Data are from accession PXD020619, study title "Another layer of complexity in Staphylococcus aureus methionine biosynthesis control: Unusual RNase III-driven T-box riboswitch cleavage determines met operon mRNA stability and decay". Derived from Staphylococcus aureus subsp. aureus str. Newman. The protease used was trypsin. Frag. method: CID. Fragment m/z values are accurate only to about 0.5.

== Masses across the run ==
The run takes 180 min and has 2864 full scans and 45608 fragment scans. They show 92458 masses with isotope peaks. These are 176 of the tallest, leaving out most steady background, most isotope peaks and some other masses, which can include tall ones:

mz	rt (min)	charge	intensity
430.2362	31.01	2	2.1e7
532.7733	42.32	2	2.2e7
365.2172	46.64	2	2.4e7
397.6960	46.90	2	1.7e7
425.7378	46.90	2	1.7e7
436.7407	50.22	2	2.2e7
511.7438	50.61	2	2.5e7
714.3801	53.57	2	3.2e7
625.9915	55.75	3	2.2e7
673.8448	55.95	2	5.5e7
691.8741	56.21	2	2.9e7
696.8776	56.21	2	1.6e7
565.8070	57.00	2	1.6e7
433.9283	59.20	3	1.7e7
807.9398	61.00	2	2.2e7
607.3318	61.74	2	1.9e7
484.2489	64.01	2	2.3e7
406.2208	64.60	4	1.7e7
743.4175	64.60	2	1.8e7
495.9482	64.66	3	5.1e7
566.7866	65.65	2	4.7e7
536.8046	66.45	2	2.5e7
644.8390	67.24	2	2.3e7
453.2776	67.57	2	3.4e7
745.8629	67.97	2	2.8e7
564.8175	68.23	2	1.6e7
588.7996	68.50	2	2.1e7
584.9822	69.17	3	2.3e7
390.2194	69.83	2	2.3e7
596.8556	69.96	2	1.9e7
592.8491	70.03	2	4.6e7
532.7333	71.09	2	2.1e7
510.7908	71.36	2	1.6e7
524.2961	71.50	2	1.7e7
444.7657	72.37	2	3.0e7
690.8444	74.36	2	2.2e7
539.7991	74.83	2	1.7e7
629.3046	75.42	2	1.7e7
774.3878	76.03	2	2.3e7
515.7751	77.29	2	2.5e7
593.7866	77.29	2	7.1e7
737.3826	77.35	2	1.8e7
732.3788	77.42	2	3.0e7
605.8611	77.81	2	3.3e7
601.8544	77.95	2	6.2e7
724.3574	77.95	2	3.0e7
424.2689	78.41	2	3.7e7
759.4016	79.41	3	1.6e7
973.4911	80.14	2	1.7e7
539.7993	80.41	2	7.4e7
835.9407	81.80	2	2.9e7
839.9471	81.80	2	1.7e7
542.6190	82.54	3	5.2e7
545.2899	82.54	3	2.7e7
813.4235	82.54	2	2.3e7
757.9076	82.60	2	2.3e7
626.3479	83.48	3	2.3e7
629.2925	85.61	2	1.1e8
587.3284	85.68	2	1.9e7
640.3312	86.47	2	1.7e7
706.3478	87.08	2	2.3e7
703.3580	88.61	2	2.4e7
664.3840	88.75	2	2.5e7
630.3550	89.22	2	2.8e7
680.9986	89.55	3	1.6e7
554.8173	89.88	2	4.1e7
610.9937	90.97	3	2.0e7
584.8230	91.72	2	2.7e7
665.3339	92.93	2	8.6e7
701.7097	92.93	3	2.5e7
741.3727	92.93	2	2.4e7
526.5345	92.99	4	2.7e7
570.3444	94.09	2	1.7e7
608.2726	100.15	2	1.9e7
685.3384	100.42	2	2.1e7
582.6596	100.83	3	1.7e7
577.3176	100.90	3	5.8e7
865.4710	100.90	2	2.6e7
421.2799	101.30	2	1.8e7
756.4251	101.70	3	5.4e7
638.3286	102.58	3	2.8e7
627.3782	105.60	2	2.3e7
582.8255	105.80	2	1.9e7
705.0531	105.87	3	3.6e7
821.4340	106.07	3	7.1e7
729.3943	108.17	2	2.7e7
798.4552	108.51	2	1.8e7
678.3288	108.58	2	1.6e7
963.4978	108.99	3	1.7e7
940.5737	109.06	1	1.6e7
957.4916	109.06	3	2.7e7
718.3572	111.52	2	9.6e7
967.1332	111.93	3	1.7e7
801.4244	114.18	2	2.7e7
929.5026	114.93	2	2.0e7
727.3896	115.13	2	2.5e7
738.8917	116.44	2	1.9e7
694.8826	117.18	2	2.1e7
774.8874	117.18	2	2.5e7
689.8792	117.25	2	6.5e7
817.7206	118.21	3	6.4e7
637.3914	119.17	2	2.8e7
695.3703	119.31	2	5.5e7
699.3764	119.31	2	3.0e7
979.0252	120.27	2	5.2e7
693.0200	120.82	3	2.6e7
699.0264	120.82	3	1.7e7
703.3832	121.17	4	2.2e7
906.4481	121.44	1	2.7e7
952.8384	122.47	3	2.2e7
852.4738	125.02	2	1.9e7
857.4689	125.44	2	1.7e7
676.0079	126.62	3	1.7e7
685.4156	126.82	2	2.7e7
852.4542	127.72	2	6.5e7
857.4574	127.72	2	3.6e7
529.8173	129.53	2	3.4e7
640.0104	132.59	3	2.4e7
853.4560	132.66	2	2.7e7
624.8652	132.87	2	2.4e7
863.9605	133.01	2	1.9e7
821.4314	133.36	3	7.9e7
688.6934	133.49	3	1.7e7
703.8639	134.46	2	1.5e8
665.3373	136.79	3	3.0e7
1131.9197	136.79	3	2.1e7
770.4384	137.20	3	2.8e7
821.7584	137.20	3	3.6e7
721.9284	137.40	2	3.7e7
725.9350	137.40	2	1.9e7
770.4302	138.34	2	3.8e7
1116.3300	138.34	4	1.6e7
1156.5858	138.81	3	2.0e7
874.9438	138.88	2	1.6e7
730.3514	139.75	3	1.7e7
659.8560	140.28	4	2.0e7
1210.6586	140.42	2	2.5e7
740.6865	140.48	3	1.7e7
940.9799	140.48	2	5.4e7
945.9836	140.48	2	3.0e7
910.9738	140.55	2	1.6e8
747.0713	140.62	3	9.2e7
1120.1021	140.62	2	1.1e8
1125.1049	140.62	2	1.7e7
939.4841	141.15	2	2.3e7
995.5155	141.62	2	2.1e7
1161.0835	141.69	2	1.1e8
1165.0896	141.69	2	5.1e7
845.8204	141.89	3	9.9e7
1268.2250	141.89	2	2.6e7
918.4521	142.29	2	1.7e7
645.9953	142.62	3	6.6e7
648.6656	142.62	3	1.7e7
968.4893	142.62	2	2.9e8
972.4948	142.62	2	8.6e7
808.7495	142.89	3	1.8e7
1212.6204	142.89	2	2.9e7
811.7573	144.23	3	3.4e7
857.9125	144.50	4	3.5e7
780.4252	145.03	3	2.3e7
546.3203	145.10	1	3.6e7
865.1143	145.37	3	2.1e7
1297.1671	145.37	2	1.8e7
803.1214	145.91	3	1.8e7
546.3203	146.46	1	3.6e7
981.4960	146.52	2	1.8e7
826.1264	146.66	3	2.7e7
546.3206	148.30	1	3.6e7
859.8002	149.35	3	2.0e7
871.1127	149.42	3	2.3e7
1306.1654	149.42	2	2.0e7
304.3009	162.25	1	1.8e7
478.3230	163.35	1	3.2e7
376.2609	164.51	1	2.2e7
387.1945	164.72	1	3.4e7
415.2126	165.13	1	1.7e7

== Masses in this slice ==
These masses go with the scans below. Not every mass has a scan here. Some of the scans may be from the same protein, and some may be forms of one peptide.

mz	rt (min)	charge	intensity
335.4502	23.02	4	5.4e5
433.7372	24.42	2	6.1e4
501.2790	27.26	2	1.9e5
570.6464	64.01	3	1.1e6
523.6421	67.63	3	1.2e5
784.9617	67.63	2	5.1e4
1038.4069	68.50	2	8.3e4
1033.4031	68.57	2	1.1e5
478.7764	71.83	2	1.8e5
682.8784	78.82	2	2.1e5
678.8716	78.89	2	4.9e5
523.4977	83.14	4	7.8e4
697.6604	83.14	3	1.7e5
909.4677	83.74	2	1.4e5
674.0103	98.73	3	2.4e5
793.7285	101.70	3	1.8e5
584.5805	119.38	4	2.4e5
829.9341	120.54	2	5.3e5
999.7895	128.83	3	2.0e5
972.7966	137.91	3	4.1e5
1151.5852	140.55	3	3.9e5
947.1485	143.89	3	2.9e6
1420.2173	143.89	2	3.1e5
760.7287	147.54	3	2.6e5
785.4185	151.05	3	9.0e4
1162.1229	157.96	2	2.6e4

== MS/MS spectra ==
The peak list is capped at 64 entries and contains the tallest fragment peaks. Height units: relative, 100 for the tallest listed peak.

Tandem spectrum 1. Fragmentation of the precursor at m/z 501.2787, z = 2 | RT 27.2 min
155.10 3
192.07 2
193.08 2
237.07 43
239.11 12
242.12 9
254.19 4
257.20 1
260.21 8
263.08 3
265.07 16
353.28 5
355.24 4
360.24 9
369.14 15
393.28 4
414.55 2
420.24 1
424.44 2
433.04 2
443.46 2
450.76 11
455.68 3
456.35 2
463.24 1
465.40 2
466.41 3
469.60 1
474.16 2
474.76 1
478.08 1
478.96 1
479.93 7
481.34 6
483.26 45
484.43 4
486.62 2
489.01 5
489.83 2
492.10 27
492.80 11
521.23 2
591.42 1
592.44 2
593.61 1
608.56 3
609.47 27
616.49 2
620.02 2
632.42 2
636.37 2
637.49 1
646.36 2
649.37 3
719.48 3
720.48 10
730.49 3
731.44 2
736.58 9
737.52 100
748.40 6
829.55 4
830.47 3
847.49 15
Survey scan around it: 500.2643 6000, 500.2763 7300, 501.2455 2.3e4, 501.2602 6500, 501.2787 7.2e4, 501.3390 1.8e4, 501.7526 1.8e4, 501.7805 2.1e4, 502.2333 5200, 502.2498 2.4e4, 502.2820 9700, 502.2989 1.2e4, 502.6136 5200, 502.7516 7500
Peak annotations: 155.10 y1 +K(+8), 254.19 y2 +V, 353.28 y3 +V, 481.34 y4 +Q, 609.47 y5 +Q, 737.52 y6 +Q, 369.14 y6²⁺, 450.76 y7²⁺ +Y, 265.07 b2 +TY, 393.28 b3 +Q, 521.23 b4 +Q, 649.37 b5 +Q, 748.40 b6 +V, 847.49 b7 +V, 719.48 y6-H2O, 720.48 y6-NH3, 730.49 b6-H2O, 829.55 b7-H2O, 237.07 a2, 492.10 p-H2O²⁺
Suggested sequence: TYQQQVVK(+8) 0.99
Protein: Serine hydroxymethyltransferase (glyA, A6QIV7)

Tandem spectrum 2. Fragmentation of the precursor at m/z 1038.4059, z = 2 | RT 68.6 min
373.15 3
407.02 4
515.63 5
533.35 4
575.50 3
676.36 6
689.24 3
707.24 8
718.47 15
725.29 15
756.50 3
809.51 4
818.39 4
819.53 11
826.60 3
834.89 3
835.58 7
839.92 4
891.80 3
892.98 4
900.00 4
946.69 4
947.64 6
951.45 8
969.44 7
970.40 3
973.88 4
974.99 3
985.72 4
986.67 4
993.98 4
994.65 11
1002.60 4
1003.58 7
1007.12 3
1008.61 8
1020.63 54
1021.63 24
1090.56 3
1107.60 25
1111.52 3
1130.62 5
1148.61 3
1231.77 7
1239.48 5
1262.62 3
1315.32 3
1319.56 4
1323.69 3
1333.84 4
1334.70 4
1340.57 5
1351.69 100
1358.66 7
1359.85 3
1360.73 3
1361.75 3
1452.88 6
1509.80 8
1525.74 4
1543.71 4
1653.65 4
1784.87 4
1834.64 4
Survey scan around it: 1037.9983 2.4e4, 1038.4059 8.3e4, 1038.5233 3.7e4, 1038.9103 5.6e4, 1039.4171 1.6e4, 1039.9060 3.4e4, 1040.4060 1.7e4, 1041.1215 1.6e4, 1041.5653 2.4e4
Peak annotations: 533.35 y4, 718.47 y6 +GQ, 819.53 y7 +T, 947.64 y8 +Q, 1107.60 y9 +C(cam), 1351.69 y11 +PF, 1452.88 y12 +T, 1509.80 y13 +G, 835.58 y14²⁺ +C(cam), 1784.87 y15 +D, 892.98 y15²⁺, 725.29 b6, 969.44 b8 +PF, 1358.66 b11 +C(cam)QT, 1543.71 b13 +GQ, 1834.64 b15 +QY, 1090.56 y9-NH3, 1333.84 y11-H2O, 1334.70 y11-NH3, 707.24 b6-H2O, 951.45 b8-H2O, 1111.52 b9-H2O, 1239.48 b10-H2O, 1340.57 b11-H2O, 1525.74 b13-H2O, 1653.65 b14-H2O, 970.40 b8 13C, 1359.85 b11 13C
Suggested sequence: C(cam)MDC(cam)GTPFC(cam)QTGQQYGR(+10) 0.99
Protein: Glutamate synthase, small subunit (gltD, A0A0H3K6D0)

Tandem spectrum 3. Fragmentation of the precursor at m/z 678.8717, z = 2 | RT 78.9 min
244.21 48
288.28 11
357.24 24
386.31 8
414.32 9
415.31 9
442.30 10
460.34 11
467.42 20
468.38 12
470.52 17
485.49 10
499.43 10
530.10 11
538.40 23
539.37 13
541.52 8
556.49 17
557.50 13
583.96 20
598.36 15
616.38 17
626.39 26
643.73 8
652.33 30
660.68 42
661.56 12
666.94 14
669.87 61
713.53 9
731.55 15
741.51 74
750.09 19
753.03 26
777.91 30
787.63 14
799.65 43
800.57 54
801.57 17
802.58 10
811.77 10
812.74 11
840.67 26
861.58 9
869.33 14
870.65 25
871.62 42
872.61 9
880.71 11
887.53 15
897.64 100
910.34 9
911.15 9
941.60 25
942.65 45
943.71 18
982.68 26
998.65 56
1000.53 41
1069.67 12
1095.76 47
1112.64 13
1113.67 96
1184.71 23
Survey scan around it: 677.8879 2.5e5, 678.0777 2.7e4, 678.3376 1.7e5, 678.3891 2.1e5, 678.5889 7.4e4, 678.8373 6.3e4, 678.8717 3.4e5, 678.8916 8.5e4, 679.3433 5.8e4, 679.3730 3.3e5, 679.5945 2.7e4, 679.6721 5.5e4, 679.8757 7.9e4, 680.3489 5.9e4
Peak annotations: 244.21 y2 +PK, 357.24 y3 +I, 470.52 y4 +I, 626.39 y6 +GV, 741.51 y7 +D, 840.67 y8 +V, 897.64 y9 +G, 998.65 y10 +T, 1069.67 y11 +A, 1184.71 y12 +D, 288.28 b3 +TAD, 460.34 b5 +AT, 616.38 b7 +GV, 887.53 b10 +DGV, 1000.53 b11 +I, 1113.67 b12 +I, 442.30 b5-H2O, 598.36 b7-H2O, 669.87 p-H2O²⁺
Suggested sequence: TADATGVDGVIIPK 0.99
Protein: Putative TrmH family tRNA/rRNA methyltransferase (NWMN_0494, Q9AGT0) (or a close relative)

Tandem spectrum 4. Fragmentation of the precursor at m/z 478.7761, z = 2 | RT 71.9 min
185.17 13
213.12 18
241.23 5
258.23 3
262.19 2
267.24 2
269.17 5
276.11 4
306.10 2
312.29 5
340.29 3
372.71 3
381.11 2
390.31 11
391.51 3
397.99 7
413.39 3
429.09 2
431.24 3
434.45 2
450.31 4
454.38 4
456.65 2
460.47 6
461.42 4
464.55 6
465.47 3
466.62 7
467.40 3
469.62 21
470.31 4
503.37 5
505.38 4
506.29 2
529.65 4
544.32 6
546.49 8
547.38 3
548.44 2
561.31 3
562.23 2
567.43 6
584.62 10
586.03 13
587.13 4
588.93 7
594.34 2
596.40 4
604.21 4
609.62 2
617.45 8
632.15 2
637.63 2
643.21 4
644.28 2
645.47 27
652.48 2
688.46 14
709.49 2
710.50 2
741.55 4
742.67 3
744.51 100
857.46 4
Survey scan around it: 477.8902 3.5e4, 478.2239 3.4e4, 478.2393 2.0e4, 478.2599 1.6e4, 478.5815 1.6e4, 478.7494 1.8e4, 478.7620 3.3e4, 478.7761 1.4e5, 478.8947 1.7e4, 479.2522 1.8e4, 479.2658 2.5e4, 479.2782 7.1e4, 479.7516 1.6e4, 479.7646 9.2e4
Peak annotations: 544.32 y4, 645.47 y5 +T, 744.51 y6 +V, 857.46 y7 +L, 213.12 b2 +VL, 312.29 b3 +V, 413.39 b4 +T, 185.17 a2, 469.62 p-H2O²⁺
Suggested sequence: VLVTSFYK 0.55
Protein: Uncharacterized protein (NWMN_0984, A0A0H3KFR4), if the peptide is right

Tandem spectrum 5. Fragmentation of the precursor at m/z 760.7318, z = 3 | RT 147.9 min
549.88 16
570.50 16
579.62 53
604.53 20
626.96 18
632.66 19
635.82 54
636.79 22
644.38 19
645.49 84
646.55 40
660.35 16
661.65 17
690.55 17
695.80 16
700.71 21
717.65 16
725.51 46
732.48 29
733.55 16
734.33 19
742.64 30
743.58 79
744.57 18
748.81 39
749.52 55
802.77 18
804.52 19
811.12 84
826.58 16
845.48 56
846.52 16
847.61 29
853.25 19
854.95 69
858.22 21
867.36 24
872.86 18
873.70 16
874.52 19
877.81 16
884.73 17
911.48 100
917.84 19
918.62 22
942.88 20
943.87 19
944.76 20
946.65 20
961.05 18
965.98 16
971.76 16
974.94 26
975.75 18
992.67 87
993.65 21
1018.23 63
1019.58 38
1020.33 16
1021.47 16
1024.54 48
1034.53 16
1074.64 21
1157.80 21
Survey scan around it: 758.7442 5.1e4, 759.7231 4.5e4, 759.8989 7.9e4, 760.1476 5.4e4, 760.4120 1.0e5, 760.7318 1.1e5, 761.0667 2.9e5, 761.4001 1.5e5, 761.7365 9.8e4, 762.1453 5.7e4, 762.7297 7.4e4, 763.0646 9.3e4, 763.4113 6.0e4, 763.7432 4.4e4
Peak annotations: 660.35 y6, 845.48 y8 +NA, 992.67 y9 +F, 874.52 b9, 1074.64 b11 +AE, 811.12 b16²⁺, 974.94 b19²⁺ +LDV, 579.62 b12-H2O²⁺, 846.52 y8 13C, 993.65 y9 13C
Suggested sequence: IGTVGSMEVAETIFNALDVVSK 0.90
Protein: UPF0340 protein NWMN_2018 (NWMN_2018, A6QIV8) (or a close relative)

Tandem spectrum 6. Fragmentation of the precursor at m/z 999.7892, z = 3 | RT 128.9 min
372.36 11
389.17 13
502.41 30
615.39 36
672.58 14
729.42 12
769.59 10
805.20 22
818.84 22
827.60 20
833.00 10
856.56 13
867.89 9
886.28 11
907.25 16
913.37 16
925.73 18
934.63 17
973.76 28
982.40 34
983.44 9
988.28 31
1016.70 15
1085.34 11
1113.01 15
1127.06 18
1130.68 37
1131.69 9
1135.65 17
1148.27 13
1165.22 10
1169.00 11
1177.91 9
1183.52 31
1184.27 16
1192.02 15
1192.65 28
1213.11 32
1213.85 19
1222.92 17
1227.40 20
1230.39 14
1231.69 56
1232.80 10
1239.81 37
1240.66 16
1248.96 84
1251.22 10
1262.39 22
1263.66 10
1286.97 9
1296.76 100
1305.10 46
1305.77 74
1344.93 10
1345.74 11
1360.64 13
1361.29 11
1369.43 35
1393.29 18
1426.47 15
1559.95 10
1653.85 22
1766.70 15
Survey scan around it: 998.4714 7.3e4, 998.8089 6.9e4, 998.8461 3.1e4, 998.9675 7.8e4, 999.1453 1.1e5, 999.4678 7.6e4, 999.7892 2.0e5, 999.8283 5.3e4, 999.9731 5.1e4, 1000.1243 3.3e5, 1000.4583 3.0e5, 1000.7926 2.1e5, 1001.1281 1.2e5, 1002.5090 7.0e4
Peak annotations: 502.41 y4, 615.39 y5 +L, 856.56 y7 +QI, 1016.70 y8 +C(cam), 1130.68 y9 +N, 1231.69 y10 +T, 1344.93 y11 +L, 867.89 y14²⁺ +QDF, 1085.34 y17²⁺ +RDY, 1222.92 y19²⁺ +C(cam)D, 1263.66 b9, 827.60 b12²⁺ +QDF, 1766.70 b13 +L, 934.63 b14²⁺ +T, 1135.65 b17²⁺ +NC(cam)Q, 1192.02 b18²⁺ +I, 1248.96 b19²⁺ +L, 1305.10 b20²⁺ +I, 1369.43 b21²⁺ +Q, 1426.47 b22²⁺ +N, 982.40 b15-H2O²⁺, 1239.81 b19-H2O²⁺, 389.17 b3-H2O or y3, 1131.69 y9 13C, 1232.80 y10 13C
Suggested sequence: ENYFC(cam)DRDYQDFLTNC(cam)QILIQNK 0.99
Protein: Uncharacterized protein (NWMN_0763, A0A0H3K7P0)

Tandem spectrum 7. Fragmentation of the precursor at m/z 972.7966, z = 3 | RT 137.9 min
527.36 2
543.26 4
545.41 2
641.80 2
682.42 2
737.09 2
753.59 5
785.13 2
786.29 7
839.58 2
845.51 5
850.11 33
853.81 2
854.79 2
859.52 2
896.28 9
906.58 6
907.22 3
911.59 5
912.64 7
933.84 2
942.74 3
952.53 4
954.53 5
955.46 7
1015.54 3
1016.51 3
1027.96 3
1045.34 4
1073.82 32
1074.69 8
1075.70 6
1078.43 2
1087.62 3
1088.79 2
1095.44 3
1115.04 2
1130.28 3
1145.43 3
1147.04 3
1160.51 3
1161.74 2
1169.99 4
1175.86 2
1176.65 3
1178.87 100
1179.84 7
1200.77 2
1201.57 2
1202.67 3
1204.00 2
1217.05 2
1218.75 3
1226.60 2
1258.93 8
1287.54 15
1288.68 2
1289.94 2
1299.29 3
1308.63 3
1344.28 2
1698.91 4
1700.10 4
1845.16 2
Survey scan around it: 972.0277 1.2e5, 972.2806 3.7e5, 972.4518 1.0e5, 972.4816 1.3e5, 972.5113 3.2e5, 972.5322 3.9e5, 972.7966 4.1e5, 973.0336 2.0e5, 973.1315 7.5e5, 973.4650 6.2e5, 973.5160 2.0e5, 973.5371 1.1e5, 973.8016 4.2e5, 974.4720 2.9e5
Peak annotations: 545.41 y4, 845.51 y6 +YH, 1698.91 y13, 850.11 y13²⁺, 906.58 y14²⁺ +I, 1045.34 y16²⁺ +NY, 1073.82 y17²⁺ +G, 1130.28 y18²⁺ +I, 1178.87 y19²⁺ +P, 1258.93 y20²⁺ +C(cam), 1287.54 y21²⁺ +G, 896.28 y22³⁺ +I, 1218.75 b11, 543.26 b5-H2O, 1087.62 b10-H2O, 1088.79 b10-H2O 13C, 1700.10 y13 13C
Suggested sequence: ETIGC(cam)PIGNYIPEWNDLVYHQDFK(+8) 0.99
Protein: Glutamate synthase, small subunit (gltD, A0A0H3K6D0)

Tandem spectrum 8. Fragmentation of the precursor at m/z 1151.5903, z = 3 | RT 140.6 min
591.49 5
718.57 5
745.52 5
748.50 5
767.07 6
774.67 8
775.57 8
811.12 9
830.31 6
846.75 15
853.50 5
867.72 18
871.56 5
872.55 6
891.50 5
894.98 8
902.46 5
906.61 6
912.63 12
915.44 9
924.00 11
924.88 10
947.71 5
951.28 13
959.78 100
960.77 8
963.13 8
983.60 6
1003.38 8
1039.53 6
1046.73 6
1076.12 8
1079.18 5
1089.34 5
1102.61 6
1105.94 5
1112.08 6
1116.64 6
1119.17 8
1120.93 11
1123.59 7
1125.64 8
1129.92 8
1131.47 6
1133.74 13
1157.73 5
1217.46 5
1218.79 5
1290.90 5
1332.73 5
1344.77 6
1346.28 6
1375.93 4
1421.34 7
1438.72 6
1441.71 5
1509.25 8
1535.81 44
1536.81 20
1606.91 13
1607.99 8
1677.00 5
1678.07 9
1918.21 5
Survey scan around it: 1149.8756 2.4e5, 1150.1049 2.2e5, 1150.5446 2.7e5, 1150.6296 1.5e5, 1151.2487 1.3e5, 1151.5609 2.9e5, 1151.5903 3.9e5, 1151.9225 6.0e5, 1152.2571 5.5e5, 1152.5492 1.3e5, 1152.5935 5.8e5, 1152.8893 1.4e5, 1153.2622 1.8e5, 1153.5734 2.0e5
Peak annotations: 912.63 y7, 983.60 y8 +A, 1438.72 y11 +YEY, 1535.81 y12 +P, 1606.91 y13 +A, 591.49 b5, 811.12 b16²⁺, 867.72 b17²⁺ +L, 924.00 b18²⁺ +I, 1918.21 b19 +A, 959.78 b19²⁺, 871.56 b8-H2O, 872.55 b8-NH3, 915.44 b18-H2O²⁺, 775.57 b7 or b15²⁺, 1536.81 y12 13C, 1607.99 y13 13C
Suggested sequence: SKLDFLANAPHQGVAALIAPYEYADFDQFLK 0.90
Protein: Putative TrmH family tRNA/rRNA methyltransferase (NWMN_0494, Q9AGT0) (or a close relative)

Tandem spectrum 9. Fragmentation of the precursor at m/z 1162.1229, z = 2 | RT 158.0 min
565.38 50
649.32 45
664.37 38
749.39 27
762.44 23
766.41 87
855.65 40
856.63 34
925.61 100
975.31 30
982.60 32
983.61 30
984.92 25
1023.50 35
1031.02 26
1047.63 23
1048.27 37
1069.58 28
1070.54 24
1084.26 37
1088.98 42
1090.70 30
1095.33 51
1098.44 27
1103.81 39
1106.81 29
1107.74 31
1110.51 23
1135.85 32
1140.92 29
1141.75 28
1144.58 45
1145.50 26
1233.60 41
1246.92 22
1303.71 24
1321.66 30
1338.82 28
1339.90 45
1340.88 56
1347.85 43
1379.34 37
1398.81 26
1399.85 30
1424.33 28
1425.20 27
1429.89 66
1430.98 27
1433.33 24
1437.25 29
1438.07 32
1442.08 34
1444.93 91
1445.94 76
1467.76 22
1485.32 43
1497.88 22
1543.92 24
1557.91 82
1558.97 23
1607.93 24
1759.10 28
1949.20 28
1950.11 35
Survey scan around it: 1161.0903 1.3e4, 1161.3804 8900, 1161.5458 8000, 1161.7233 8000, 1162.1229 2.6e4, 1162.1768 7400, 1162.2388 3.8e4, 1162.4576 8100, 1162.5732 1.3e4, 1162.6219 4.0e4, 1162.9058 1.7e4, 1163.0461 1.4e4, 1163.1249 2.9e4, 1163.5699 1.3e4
Peak annotations: 766.41 y6, 1106.81 y9 +NLL, 1398.81 y11 +YE, 1759.10 y14 +VNF, 565.38 b5, 664.37 b6 +V, 925.61 b8 +NF, 1444.93 b12, 1557.91 b13 +L, 1949.20 b16 +NNY, 1103.81 b18²⁺ +KE, 749.39 y6-NH3, 1303.71 a11, 1445.94 b12 13C, 1558.97 b13 13C, 1950.11 b16 13C
Suggested sequence: (+26)-VLINVVNFYENLLNNYKEV 0.90
Protein: a variant or close relative of Uncharacterized hydrolase SAV1398 (SAV1398, Q99U87)

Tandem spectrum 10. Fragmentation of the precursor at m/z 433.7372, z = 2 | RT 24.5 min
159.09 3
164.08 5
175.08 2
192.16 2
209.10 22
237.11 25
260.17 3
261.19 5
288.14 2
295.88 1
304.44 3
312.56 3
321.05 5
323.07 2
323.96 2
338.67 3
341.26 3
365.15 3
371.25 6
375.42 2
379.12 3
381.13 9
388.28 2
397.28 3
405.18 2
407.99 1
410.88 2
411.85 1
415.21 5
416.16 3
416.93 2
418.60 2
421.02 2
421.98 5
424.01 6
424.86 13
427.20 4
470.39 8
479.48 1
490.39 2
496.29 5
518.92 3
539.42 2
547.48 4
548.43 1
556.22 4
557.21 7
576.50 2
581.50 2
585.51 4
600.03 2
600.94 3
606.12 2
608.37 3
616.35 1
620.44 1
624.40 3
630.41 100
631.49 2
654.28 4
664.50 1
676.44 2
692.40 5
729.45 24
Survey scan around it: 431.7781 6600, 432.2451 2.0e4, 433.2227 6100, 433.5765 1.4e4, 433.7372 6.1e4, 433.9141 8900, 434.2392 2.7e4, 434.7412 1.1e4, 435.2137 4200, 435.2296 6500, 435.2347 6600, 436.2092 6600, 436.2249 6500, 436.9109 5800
Peak annotations: 175.08 y1 +R, 371.25 y3 +PV, 470.39 y4 +V, 630.41 y5 +C(cam), 729.45 y6 +V, 237.11 b2 +HV, 397.28 b3 +C(cam), 496.29 b4 +V, 692.40 b6 +PV, 379.12 b3-H2O, 209.10 a2, 424.86 p-H2O²⁺, 631.49 y5 13C
Suggested sequence: HVC(cam)VPVR 0.99
Protein: UPF0340 protein NWMN_2018 (NWMN_2018, A6QIV8) (or a close relative)

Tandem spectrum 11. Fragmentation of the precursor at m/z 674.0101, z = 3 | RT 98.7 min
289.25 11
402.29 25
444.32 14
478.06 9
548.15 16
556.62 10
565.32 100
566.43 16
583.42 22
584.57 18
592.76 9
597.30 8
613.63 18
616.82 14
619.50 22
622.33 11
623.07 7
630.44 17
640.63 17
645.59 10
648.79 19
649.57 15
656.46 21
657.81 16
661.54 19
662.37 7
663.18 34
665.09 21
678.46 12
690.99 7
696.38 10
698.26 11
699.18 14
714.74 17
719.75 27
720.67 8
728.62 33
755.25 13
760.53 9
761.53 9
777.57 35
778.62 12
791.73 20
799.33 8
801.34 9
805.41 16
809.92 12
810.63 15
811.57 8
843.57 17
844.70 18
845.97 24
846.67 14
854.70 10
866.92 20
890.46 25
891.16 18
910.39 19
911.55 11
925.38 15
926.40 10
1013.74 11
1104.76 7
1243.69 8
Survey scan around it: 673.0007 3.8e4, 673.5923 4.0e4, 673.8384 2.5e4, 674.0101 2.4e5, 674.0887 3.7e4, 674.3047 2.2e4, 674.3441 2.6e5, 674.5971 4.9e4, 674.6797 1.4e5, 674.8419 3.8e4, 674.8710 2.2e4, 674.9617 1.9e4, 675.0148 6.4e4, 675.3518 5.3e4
Peak annotations: 289.25 y2 +NR, 402.29 y3 +L, 565.32 y4 +Y, 678.46 y5 +L, 777.57 y6 +V, 663.18 y11²⁺, 845.97 y15²⁺, 910.39 y16²⁺ +K, 583.42 b6, 696.38 b7 +L, 1243.69 b12, 622.33 b12²⁺, 728.62 b14²⁺ +VL, 809.92 b15²⁺ +Y, 866.92 b16²⁺ +L, 890.46 y7-H2O, 719.75 y12²⁺ or b14-H2O²⁺, 566.43 y4 13C, 778.62 y6 13C
Suggested sequence: SNKPGVLDDEGMVLYLNR 0.70; or SNKPGVIDDEGMVLYLNR 0.30
Protein: Staphylococcal tandem lipoprotein (lpl9nm, A0A0H3K710)

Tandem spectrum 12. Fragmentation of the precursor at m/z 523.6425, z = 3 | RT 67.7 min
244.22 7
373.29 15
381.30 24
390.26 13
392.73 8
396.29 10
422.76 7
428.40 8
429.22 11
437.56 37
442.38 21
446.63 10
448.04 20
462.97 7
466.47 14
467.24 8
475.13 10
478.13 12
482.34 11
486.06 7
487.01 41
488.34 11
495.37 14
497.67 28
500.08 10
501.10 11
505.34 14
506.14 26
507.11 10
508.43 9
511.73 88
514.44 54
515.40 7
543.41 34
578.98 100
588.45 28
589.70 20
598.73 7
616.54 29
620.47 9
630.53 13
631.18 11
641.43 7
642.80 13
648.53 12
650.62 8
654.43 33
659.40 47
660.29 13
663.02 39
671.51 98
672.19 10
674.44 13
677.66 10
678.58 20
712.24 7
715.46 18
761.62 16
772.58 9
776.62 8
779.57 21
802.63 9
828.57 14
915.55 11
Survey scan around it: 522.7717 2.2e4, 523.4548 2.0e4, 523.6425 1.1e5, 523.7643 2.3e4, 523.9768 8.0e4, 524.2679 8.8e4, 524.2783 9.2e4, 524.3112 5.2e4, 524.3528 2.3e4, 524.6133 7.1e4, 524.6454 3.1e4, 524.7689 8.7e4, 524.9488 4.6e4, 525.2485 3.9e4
Peak annotations: 244.22 y2 +PK, 588.45 y5 +TSR, 659.40 y6 +A, 772.58 y7 +I, 437.56 y8²⁺ +T, 487.01 y9²⁺ +V, 543.41 y10²⁺ +I, 578.98 y11²⁺ +A, 642.80 y12²⁺ +Q, 671.51 y13²⁺ +G, 641.43 y6-H2O, 654.43 b13-H2O²⁺, 660.29 y6 13C
Suggested sequence: QVGQAIVTIATSRPK 0.99
Protein: UPF0340 protein NWMN_2018 (NWMN_2018, A6QIV8) (or a close relative)

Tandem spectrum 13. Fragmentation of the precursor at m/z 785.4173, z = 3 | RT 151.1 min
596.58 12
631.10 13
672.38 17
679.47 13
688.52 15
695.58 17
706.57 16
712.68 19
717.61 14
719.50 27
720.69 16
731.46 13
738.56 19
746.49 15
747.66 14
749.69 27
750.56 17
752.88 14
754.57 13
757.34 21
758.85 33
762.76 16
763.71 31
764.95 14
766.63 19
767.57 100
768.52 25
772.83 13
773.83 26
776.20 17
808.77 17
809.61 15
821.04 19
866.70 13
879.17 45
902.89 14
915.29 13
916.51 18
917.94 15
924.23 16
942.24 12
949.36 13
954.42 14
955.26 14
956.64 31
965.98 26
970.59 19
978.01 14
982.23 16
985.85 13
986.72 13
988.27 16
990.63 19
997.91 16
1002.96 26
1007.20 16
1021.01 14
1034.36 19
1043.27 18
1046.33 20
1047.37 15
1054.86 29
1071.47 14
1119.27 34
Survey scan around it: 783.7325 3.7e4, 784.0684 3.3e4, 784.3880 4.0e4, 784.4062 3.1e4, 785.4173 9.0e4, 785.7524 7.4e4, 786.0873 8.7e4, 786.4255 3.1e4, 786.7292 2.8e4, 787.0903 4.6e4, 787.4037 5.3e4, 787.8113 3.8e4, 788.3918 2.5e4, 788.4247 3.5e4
Peak annotations: 879.17 y7, 956.64 b8, 738.56 b12²⁺, 990.63 b16²⁺, 1119.27 b18²⁺ +KE
Suggested sequence: (cam)-VLINVVNFYENLLNNYKEV 0.45
Protein: a variant or close relative of Uncharacterized hydrolase SAV1398 (SAV1398, Q99U87), if the peptide is right

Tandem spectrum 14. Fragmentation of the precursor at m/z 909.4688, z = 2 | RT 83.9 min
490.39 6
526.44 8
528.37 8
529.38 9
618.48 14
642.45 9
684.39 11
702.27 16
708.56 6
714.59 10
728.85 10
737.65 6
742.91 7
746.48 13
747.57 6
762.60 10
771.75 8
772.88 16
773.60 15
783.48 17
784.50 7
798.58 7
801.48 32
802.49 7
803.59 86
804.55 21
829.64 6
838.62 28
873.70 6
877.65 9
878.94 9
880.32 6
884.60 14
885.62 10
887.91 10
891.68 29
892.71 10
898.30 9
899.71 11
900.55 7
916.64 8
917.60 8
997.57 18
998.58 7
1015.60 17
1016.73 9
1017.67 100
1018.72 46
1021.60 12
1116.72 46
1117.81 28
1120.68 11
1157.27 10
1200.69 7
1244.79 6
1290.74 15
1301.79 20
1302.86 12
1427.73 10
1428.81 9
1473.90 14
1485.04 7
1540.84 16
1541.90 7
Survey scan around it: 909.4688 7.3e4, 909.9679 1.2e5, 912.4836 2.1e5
Peak annotations: 490.39 y4, 618.48 y5 +Q, 746.48 y6 +Q, 803.59 y7 +G, 916.64 y8 +L, 1017.67 y9 +T, 1116.72 y10 +V, 1244.79 y11 +Q, 1301.79 y12 +G, 1473.90 y14 +GD, 737.65 y14²⁺, 838.62 y16²⁺ +MA, 702.27 b8, 801.48 b9 +V, 1015.60 b11 +TL, 1200.69 b13 +GQ, 1427.73 b15 +QV, 1540.84 b16 +I, 829.64 y16-H2O²⁺, 684.39 b8-H2O, 783.48 b9-H2O, 997.57 b11-H2O, 747.57 y6 13C, 802.49 b9 13C, 804.55 y7 13C, 1016.73 b11 13C, 1018.72 y9 13C, 1117.81 y10 13C, 1302.86 y12 13C, 1428.81 b15 13C, 1541.90 b16 13C
Suggested sequence: AAMAGDGQVTLGQQVIMK 0.99
Protein: ATP-dependent protease subunit HslV (hslV, A6QGF3)

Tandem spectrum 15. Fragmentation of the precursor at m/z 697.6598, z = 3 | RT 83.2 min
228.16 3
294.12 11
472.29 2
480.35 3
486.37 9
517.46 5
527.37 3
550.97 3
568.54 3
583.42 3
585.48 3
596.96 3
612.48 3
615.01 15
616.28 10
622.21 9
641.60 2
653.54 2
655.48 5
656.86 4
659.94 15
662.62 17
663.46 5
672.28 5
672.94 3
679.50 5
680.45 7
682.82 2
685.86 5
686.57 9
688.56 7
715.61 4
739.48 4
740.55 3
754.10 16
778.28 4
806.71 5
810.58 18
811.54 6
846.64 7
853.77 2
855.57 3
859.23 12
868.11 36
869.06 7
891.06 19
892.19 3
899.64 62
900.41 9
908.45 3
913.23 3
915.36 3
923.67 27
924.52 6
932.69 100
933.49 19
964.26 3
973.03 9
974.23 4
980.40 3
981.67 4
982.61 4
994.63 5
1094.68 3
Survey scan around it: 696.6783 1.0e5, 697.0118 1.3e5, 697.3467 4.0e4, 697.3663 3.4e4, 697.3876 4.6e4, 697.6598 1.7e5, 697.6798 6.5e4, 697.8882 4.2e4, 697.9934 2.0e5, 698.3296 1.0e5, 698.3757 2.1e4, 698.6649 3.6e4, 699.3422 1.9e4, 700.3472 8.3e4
Peak annotations: 294.12 y2 +FK, 480.35 y4 +GE, 486.37 y8²⁺, 615.01 y10²⁺ +KE, 672.28 y11²⁺ +D, 754.10 y12²⁺ +Y, 810.58 y13²⁺ +L, 868.11 y14²⁺ +D, 932.69 y15²⁺ +E, 622.21 y15³⁺, 659.94 y16³⁺ +L, 228.16 b2 +NL, 472.29 b4 +ED, 585.48 b5 +L, 899.64 b15²⁺, 973.03 b16²⁺ +F, 923.67 y15-H2O²⁺, 616.28 y15-H2O³⁺ or y15-NH3³⁺, 859.23 y14-H2O²⁺ or y14-NH3²⁺
Suggested sequence: NLEDLYDKEGYRDGEFK 0.99
Protein: Staphylococcal tandem lipoprotein (lpl9nm, A0A0H3K710) (or a close relative)

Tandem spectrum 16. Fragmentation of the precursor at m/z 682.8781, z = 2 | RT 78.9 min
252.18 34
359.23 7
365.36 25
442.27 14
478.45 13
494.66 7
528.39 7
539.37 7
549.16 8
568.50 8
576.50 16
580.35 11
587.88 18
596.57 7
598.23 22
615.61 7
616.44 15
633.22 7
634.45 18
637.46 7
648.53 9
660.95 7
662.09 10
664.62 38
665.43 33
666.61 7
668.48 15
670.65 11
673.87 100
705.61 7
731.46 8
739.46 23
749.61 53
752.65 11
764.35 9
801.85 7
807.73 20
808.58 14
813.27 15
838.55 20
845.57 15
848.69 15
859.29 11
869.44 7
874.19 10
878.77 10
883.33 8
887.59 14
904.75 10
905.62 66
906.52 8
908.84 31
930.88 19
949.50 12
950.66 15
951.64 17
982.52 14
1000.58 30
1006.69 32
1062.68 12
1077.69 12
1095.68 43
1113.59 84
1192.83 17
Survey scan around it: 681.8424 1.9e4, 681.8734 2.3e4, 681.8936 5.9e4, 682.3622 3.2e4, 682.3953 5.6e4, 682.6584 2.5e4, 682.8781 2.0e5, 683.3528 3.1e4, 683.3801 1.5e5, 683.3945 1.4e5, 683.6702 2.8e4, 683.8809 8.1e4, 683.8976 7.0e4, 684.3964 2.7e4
Against scan 3, this peptide measures about 8.01 Da heavier. Shared peaks include scan 3's b10, b11 and b12. Shifted by that mass: scan 3's y2 to 252.18, y3 to 365.36, y4 to 478.45, y6 to 634.45, y7 to 749.61.
Peak annotations: 252.18 y2 +PK(+8), 365.36 y3 +I, 478.45 y4 +I, 634.45 y6 +GV, 749.61 y7 +D, 848.69 y8 +V, 905.62 y9 +G, 1006.69 y10 +T, 1077.69 y11 +A, 539.37 y11²⁺, 1192.83 y12 +D, 359.23 b4, 887.59 b10, 1000.58 b11 +I, 1113.59 b12 +I, 442.27 b5-H2O, 598.23 b7-H2O, 869.44 b10-H2O, 982.52 b11-H2O, 1095.68 b12-H2O, 616.44 b7 or y6-H2O, 673.87 p-H2O²⁺, 906.52 y9 13C
Suggested sequence: TADATGVDGVIIPK(+8) 0.99
Protein: Putative TrmH family tRNA/rRNA methyltransferase (NWMN_0494, Q9AGT0) (or a close relative)

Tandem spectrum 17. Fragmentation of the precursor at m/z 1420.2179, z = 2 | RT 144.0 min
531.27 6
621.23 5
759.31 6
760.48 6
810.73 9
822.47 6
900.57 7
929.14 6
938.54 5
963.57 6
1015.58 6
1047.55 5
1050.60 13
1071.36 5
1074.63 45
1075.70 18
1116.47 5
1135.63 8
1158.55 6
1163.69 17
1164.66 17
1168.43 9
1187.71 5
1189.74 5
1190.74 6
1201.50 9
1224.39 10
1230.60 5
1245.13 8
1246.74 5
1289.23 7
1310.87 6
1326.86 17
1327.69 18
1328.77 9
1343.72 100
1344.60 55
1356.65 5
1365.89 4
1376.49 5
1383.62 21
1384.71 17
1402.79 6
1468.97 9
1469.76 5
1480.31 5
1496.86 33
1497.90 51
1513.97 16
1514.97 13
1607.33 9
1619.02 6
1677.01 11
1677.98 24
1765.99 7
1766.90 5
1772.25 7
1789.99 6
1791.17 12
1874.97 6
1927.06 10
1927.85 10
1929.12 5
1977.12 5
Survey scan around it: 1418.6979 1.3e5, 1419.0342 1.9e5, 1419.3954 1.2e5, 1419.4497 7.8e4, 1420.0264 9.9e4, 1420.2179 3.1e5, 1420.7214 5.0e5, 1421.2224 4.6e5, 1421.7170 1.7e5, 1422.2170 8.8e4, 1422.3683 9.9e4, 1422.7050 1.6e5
Peak annotations: 1074.63 y10, 1189.74 y11 +D, 1246.74 y12 +G, 1343.72 y13 +P, 1513.97 y15 +GI, 1677.01 y16 +Y, 1789.99 y17 +L, 1927.06 y18 +H, 1050.60 b9, 1163.69 b10 +L, 1326.86 b11 +Y, 1383.62 b12 +G, 1496.86 b13 +I, 1765.99 b16 +PGD, 1365.89 b12-H2O, 1075.70 y10 13C, 1344.60 y13 13C, 1384.71 b12 13C, 1514.97 y15 13C, 1766.90 b16 13C
Suggested sequence: ALQAWDIDHLYGIPGDSIDAVVDSLR 0.99
Protein: Pyruvate oxidase (poxB, A0A0H3KIX5)

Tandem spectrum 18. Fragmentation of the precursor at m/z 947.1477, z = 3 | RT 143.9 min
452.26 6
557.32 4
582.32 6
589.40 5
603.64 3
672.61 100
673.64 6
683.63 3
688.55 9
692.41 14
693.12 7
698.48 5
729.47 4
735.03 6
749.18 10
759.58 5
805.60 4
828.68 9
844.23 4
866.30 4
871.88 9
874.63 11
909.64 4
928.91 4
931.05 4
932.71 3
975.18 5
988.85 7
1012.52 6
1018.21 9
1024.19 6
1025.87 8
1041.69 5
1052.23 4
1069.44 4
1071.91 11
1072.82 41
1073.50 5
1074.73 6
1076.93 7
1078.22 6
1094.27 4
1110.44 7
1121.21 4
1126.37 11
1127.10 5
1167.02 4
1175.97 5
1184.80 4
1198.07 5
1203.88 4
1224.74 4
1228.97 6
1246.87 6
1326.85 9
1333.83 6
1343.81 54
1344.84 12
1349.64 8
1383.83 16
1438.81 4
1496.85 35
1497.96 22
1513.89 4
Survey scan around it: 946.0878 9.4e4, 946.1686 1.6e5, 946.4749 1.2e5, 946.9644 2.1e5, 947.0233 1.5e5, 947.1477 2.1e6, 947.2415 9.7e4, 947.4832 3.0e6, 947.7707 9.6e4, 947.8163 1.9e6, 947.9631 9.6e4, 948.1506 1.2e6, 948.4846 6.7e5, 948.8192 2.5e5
The same neutral mass as scan 17, at another charge and at about the same time. Recurring here: scan 17's b11, b12, b13, y10, y12, y13 and y15.
Peak annotations: 589.40 y5, 688.55 y6 +V, 759.58 y7 +A, 874.63 y8 +D, 1074.73 y10 +SI, 1246.87 y12 +GD, 1343.81 y13 +P, 672.61 y13²⁺, 1513.89 y15 +GI, 1078.22 y20²⁺, 1228.97 y22²⁺ +WD, 1326.85 b11, 1383.83 b12 +G, 692.41 b12²⁺, 1496.85 b13 +I, 749.18 b13²⁺, 1126.37 b21²⁺, 1175.97 b22²⁺ +V, 1344.84 y13 13C, 1497.96 b13 13C
Suggested sequence: ALQAWDIDHLYGIPGDSIDAVVDSLR 0.99
Protein: Pyruvate oxidase (poxB, A0A0H3KIX5)

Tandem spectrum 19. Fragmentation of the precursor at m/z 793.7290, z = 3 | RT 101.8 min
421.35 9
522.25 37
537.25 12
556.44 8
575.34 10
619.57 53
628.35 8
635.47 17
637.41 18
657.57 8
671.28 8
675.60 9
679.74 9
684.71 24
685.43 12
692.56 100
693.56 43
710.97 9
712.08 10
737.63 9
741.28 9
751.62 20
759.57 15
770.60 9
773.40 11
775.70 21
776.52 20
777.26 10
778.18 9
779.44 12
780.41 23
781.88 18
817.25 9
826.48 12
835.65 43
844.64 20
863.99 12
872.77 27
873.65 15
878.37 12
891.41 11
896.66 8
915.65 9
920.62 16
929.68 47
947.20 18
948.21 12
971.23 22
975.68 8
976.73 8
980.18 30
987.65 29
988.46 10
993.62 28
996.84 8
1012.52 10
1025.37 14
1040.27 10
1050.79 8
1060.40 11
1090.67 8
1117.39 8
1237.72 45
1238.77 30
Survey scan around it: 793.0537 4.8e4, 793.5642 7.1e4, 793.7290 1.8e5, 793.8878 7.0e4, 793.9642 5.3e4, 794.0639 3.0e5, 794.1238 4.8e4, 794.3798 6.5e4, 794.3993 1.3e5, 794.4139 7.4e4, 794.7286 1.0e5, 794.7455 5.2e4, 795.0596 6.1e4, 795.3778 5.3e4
Peak annotations: 421.35 y3 +C(cam)NK, 522.25 y4 +T, 635.47 y5 +I, 692.56 y6 +G, 878.37 y8 +SV, 993.62 y9 +D, 637.41 b13²⁺, 751.62 b15²⁺ +LD, 844.64 b17²⁺ +SV, 929.68 b19²⁺ +GI, 980.18 b20²⁺ +T, 1060.40 b21²⁺ +C(cam), 1117.39 b22²⁺ +N, 826.48 b9-NH3, 896.66 b10-H2O, 628.35 b13-H2O²⁺, 835.65 b17-H2O²⁺, 971.23 b20-H2O²⁺, 693.56 y6 13C
Suggested sequence: GSIGLTGKEAEETLDSVGITC(cam)NK 0.90
Protein: Serine hydroxymethyltransferase (glyA, A6QIV7)

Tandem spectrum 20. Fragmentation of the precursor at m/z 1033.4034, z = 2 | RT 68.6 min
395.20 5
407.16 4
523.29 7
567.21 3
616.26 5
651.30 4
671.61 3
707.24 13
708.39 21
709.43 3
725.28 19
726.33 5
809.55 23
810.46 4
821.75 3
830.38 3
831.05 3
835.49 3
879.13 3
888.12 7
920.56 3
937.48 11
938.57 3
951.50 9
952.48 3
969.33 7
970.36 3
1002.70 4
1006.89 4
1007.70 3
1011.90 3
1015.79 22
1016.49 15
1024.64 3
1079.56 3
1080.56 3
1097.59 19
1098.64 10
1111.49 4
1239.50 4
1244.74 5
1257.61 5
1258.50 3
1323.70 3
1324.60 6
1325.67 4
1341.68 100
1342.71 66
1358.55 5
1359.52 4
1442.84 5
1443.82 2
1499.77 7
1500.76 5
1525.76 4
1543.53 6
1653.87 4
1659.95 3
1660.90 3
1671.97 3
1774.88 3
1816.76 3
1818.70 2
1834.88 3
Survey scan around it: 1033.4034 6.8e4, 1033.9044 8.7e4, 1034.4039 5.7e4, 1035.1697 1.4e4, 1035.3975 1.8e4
Compared with scan 2, the neutral mass is about 10.01 Da lighter. Recurring here: that scan's b6, b8, b11, b13 and b15. Moved by the same mass: that scan's y4 to 523.29, y6 to 708.39, y7 to 809.55, y8 to 937.48, y9 to 1097.59.
Peak annotations: 395.20 y3 +YGR, 523.29 y4 +Q, 651.30 y5 +Q, 708.39 y6 +G, 809.55 y7 +T, 937.48 y8 +Q, 1097.59 y9 +C(cam), 1244.74 y10 +F, 1341.68 y11 +P, 1442.84 y12 +T, 1499.77 y13 +G, 830.38 y14²⁺ +C(cam), 1774.88 y15 +D, 888.12 y15²⁺, 407.16 b3 +C(cam)MD, 567.21 b4 +C(cam), 725.28 b6 +GT, 969.33 b8 +PF, 1257.61 b10 +C(cam)Q, 1358.55 b11 +T, 1543.53 b13 +GQ, 1834.88 b15 +QY, 920.56 y8-NH3, 1079.56 y9-H2O, 1080.56 y9-NH3, 1323.70 y11-H2O, 1324.60 y11-NH3, 707.24 b6-H2O, 951.50 b8-H2O, 1111.49 b9-H2O, 1239.50 b10-H2O, 1816.76 b15-H2O, 1024.64 p-H2O²⁺, 709.43 y6 13C, 726.33 b6 13C, 810.46 y7 13C, 938.57 y8 13C, 952.48 b8-H2O 13C, 970.36 b8 13C, 1098.64 y9 13C, 1258.50 b10 13C, 1325.67 y11-NH3 13C, 1342.71 y11 13C, 1359.52 b11 13C, 1443.82 y12 13C, 1500.76 y13 13C
Suggested sequence: C(cam)MDC(cam)GTPFC(cam)QTGQQYGR 0.99
Protein: Glutamate synthase, small subunit (gltD, A0A0H3K6D0)

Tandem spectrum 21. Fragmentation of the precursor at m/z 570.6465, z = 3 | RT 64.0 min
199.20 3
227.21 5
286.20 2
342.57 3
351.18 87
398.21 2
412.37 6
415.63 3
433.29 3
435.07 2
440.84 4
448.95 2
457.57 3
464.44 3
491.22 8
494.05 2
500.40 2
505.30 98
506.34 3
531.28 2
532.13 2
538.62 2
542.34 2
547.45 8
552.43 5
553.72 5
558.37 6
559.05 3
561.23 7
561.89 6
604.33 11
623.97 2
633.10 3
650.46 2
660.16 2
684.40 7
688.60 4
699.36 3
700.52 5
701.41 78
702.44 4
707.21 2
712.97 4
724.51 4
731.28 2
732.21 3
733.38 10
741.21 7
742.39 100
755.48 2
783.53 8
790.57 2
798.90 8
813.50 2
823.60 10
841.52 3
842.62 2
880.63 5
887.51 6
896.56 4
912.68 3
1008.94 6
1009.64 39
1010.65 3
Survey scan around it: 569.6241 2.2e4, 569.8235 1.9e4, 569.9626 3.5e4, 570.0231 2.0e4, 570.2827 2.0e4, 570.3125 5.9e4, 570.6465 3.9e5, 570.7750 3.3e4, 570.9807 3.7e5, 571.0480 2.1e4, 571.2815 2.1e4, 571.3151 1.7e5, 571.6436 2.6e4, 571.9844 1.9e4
Peak annotations: 701.41 y6, 700.52 b6, 896.56 b8 +VP, 448.95 b8²⁺, 1009.64 b9 +I, 505.30 b9²⁺, 684.40 y6-NH3, 351.18 y6²⁺ or b6²⁺, 702.44 y6 13C
Suggested sequence: MVNNKIVPIDPINDK 0.25; or MVNNKIVPIPDINDK 0.10
Protein: a variant or close relative of Staphylococcal tandem lipoprotein (lpl9nm, A0A0H3K710), if the peptide is right

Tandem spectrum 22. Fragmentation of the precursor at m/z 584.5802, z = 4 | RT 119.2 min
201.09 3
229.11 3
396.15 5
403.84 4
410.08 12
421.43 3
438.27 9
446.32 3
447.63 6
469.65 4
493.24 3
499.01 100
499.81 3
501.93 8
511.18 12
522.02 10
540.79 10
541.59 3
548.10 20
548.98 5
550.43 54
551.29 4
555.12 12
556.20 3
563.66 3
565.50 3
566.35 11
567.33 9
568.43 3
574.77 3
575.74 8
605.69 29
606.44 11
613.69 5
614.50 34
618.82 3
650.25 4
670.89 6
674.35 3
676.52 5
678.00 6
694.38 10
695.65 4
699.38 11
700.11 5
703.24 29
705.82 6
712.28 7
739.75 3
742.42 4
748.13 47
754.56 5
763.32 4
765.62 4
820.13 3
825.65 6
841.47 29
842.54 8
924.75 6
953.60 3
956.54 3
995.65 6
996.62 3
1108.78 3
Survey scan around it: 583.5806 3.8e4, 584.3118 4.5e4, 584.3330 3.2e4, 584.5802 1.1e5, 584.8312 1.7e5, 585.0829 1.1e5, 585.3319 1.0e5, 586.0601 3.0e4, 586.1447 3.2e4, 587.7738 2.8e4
Peak annotations: 522.02 y10²⁺, 550.43 y11²⁺ +G, 614.50 y12²⁺ +Q, 670.89 y13²⁺ +I, 699.38 y14²⁺ +G, 748.13 y15²⁺ +P, 548.10 y16³⁺ +F, 703.24 y20³⁺, 229.11 b2 +DI, 694.38 b6, 841.47 b7 +F, 995.65 b9 +PG, 1108.78 b10 +I, 555.12 b10²⁺, 618.82 b11²⁺ +Q, 201.09 a2, 410.08 y4 or y12³⁺, 605.69 y12-H2O²⁺ or y12-NH3²⁺, 842.54 b7 13C
Suggested sequence: DIDK(+8)TIFPGIQGGPLEHVIAAK(+8) 0.99
Protein: Serine hydroxymethyltransferase (glyA, A6QIV7)

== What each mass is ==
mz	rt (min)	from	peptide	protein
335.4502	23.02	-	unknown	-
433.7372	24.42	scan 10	HVC(cam)VPVR	NWMN_2018 (or a close relative)
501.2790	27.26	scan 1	TYQQQVVK(+8)	glyA
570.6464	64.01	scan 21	MVNNKIVPIDPINDK (only a guess)	a variant or close relative of lpl9nm, if the peptide is right
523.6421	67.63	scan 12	QVGQAIVTIATSRPK	NWMN_2018 (or a close relative)
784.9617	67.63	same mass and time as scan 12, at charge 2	QVGQAIVTIATSRPK	NWMN_2018 (or a close relative)
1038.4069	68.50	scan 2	C(cam)MDC(cam)GTPFC(cam)QTGQQYGR(+10)	gltD
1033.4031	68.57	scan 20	C(cam)MDC(cam)GTPFC(cam)QTGQQYGR	gltD
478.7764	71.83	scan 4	VLVTSFYK (uncertain)	Uncharacterized protein (A0A0H3KFR4), if the peptide is right
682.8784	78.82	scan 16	TADATGVDGVIIPK(+8)	NWMN_0494 (or a close relative)
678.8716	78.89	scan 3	TADATGVDGVIIPK	NWMN_0494 (or a close relative)
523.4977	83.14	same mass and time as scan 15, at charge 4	NLEDLYDKEGYRDGEFK	lpl9nm (or a close relative)
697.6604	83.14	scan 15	NLEDLYDKEGYRDGEFK	lpl9nm (or a close relative)
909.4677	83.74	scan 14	AAMAGDGQVTLGQQVIMK	hslV
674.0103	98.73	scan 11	SNKPGVLDDEGMVLYLNR (I or L uncertain)	lpl9nm
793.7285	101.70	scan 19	GSIGLTGKEAEETLDSVGITC(cam)NK	glyA
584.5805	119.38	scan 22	DIDK(+8)TIFPGIQGGPLEHVIAAK(+8)	glyA
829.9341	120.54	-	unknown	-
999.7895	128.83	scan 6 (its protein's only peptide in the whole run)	ENYFC(cam)DRDYQDFLTNC(cam)QILIQNK	Uncharacterized protein (A0A0H3K7P0) (rests on one peptide)
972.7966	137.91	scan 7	ETIGC(cam)PIGNYIPEWNDLVYHQDFK(+8)	gltD
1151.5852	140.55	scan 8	SKLDFLANAPHQGVAALIAPYEYADFDQFLK	NWMN_0494 (or a close relative)
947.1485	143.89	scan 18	ALQAWDIDHLYGIPGDSIDAVVDSLR	poxB
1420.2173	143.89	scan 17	ALQAWDIDHLYGIPGDSIDAVVDSLR	poxB
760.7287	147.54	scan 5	IGTVGSMEVAETIFNALDVVSK	NWMN_2018 (or a close relative)
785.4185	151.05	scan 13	(cam)-VLINVVNFYENLLNNYKEV (only a guess)	a variant or close relative of SAV1398, if the peptide is right
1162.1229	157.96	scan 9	(+26)-VLINVVNFYENLLNNYKEV	a variant or close relative of SAV1398

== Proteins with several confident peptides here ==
- Scans 1, 19 and 22: 3 peptides of Serine hydroxymethyltransferase (glyA, A6QIV7). These scans cover residues 245-266, 280-287 and 319-341 of its 412 residues.
- Scans 2, 7 and 20: 2 peptides of Glutamate synthase, small subunit (gltD, A0A0H3K6D0). These scans cover residues 46-86 of its 487 residues.
- Scans 3, 8 and 16: 2 peptides of Putative TrmH family tRNA/rRNA methyltransferase (NWMN_0494, Q9AGT0). These scans cover residues 56-86 and 115-128 of its 248 residues. Each could also come from a close relative.
- Scans 5, 10 and 12: 3 peptides of UPF0340 protein NWMN_2018 (NWMN_2018, A6QIV8). These scans cover residues 37-58, 139-145 and 150-164 of its 174 residues. Each could also come from a close relative.
- Scans 11 and 15: 2 peptides of Staphylococcal tandem lipoprotein (lpl9nm, A0A0H3K710). These scans cover residues 61-77 and 93-110 of its 270 residues. 1 of the peptides could also come from a close relative. Scan 21 may belong here too.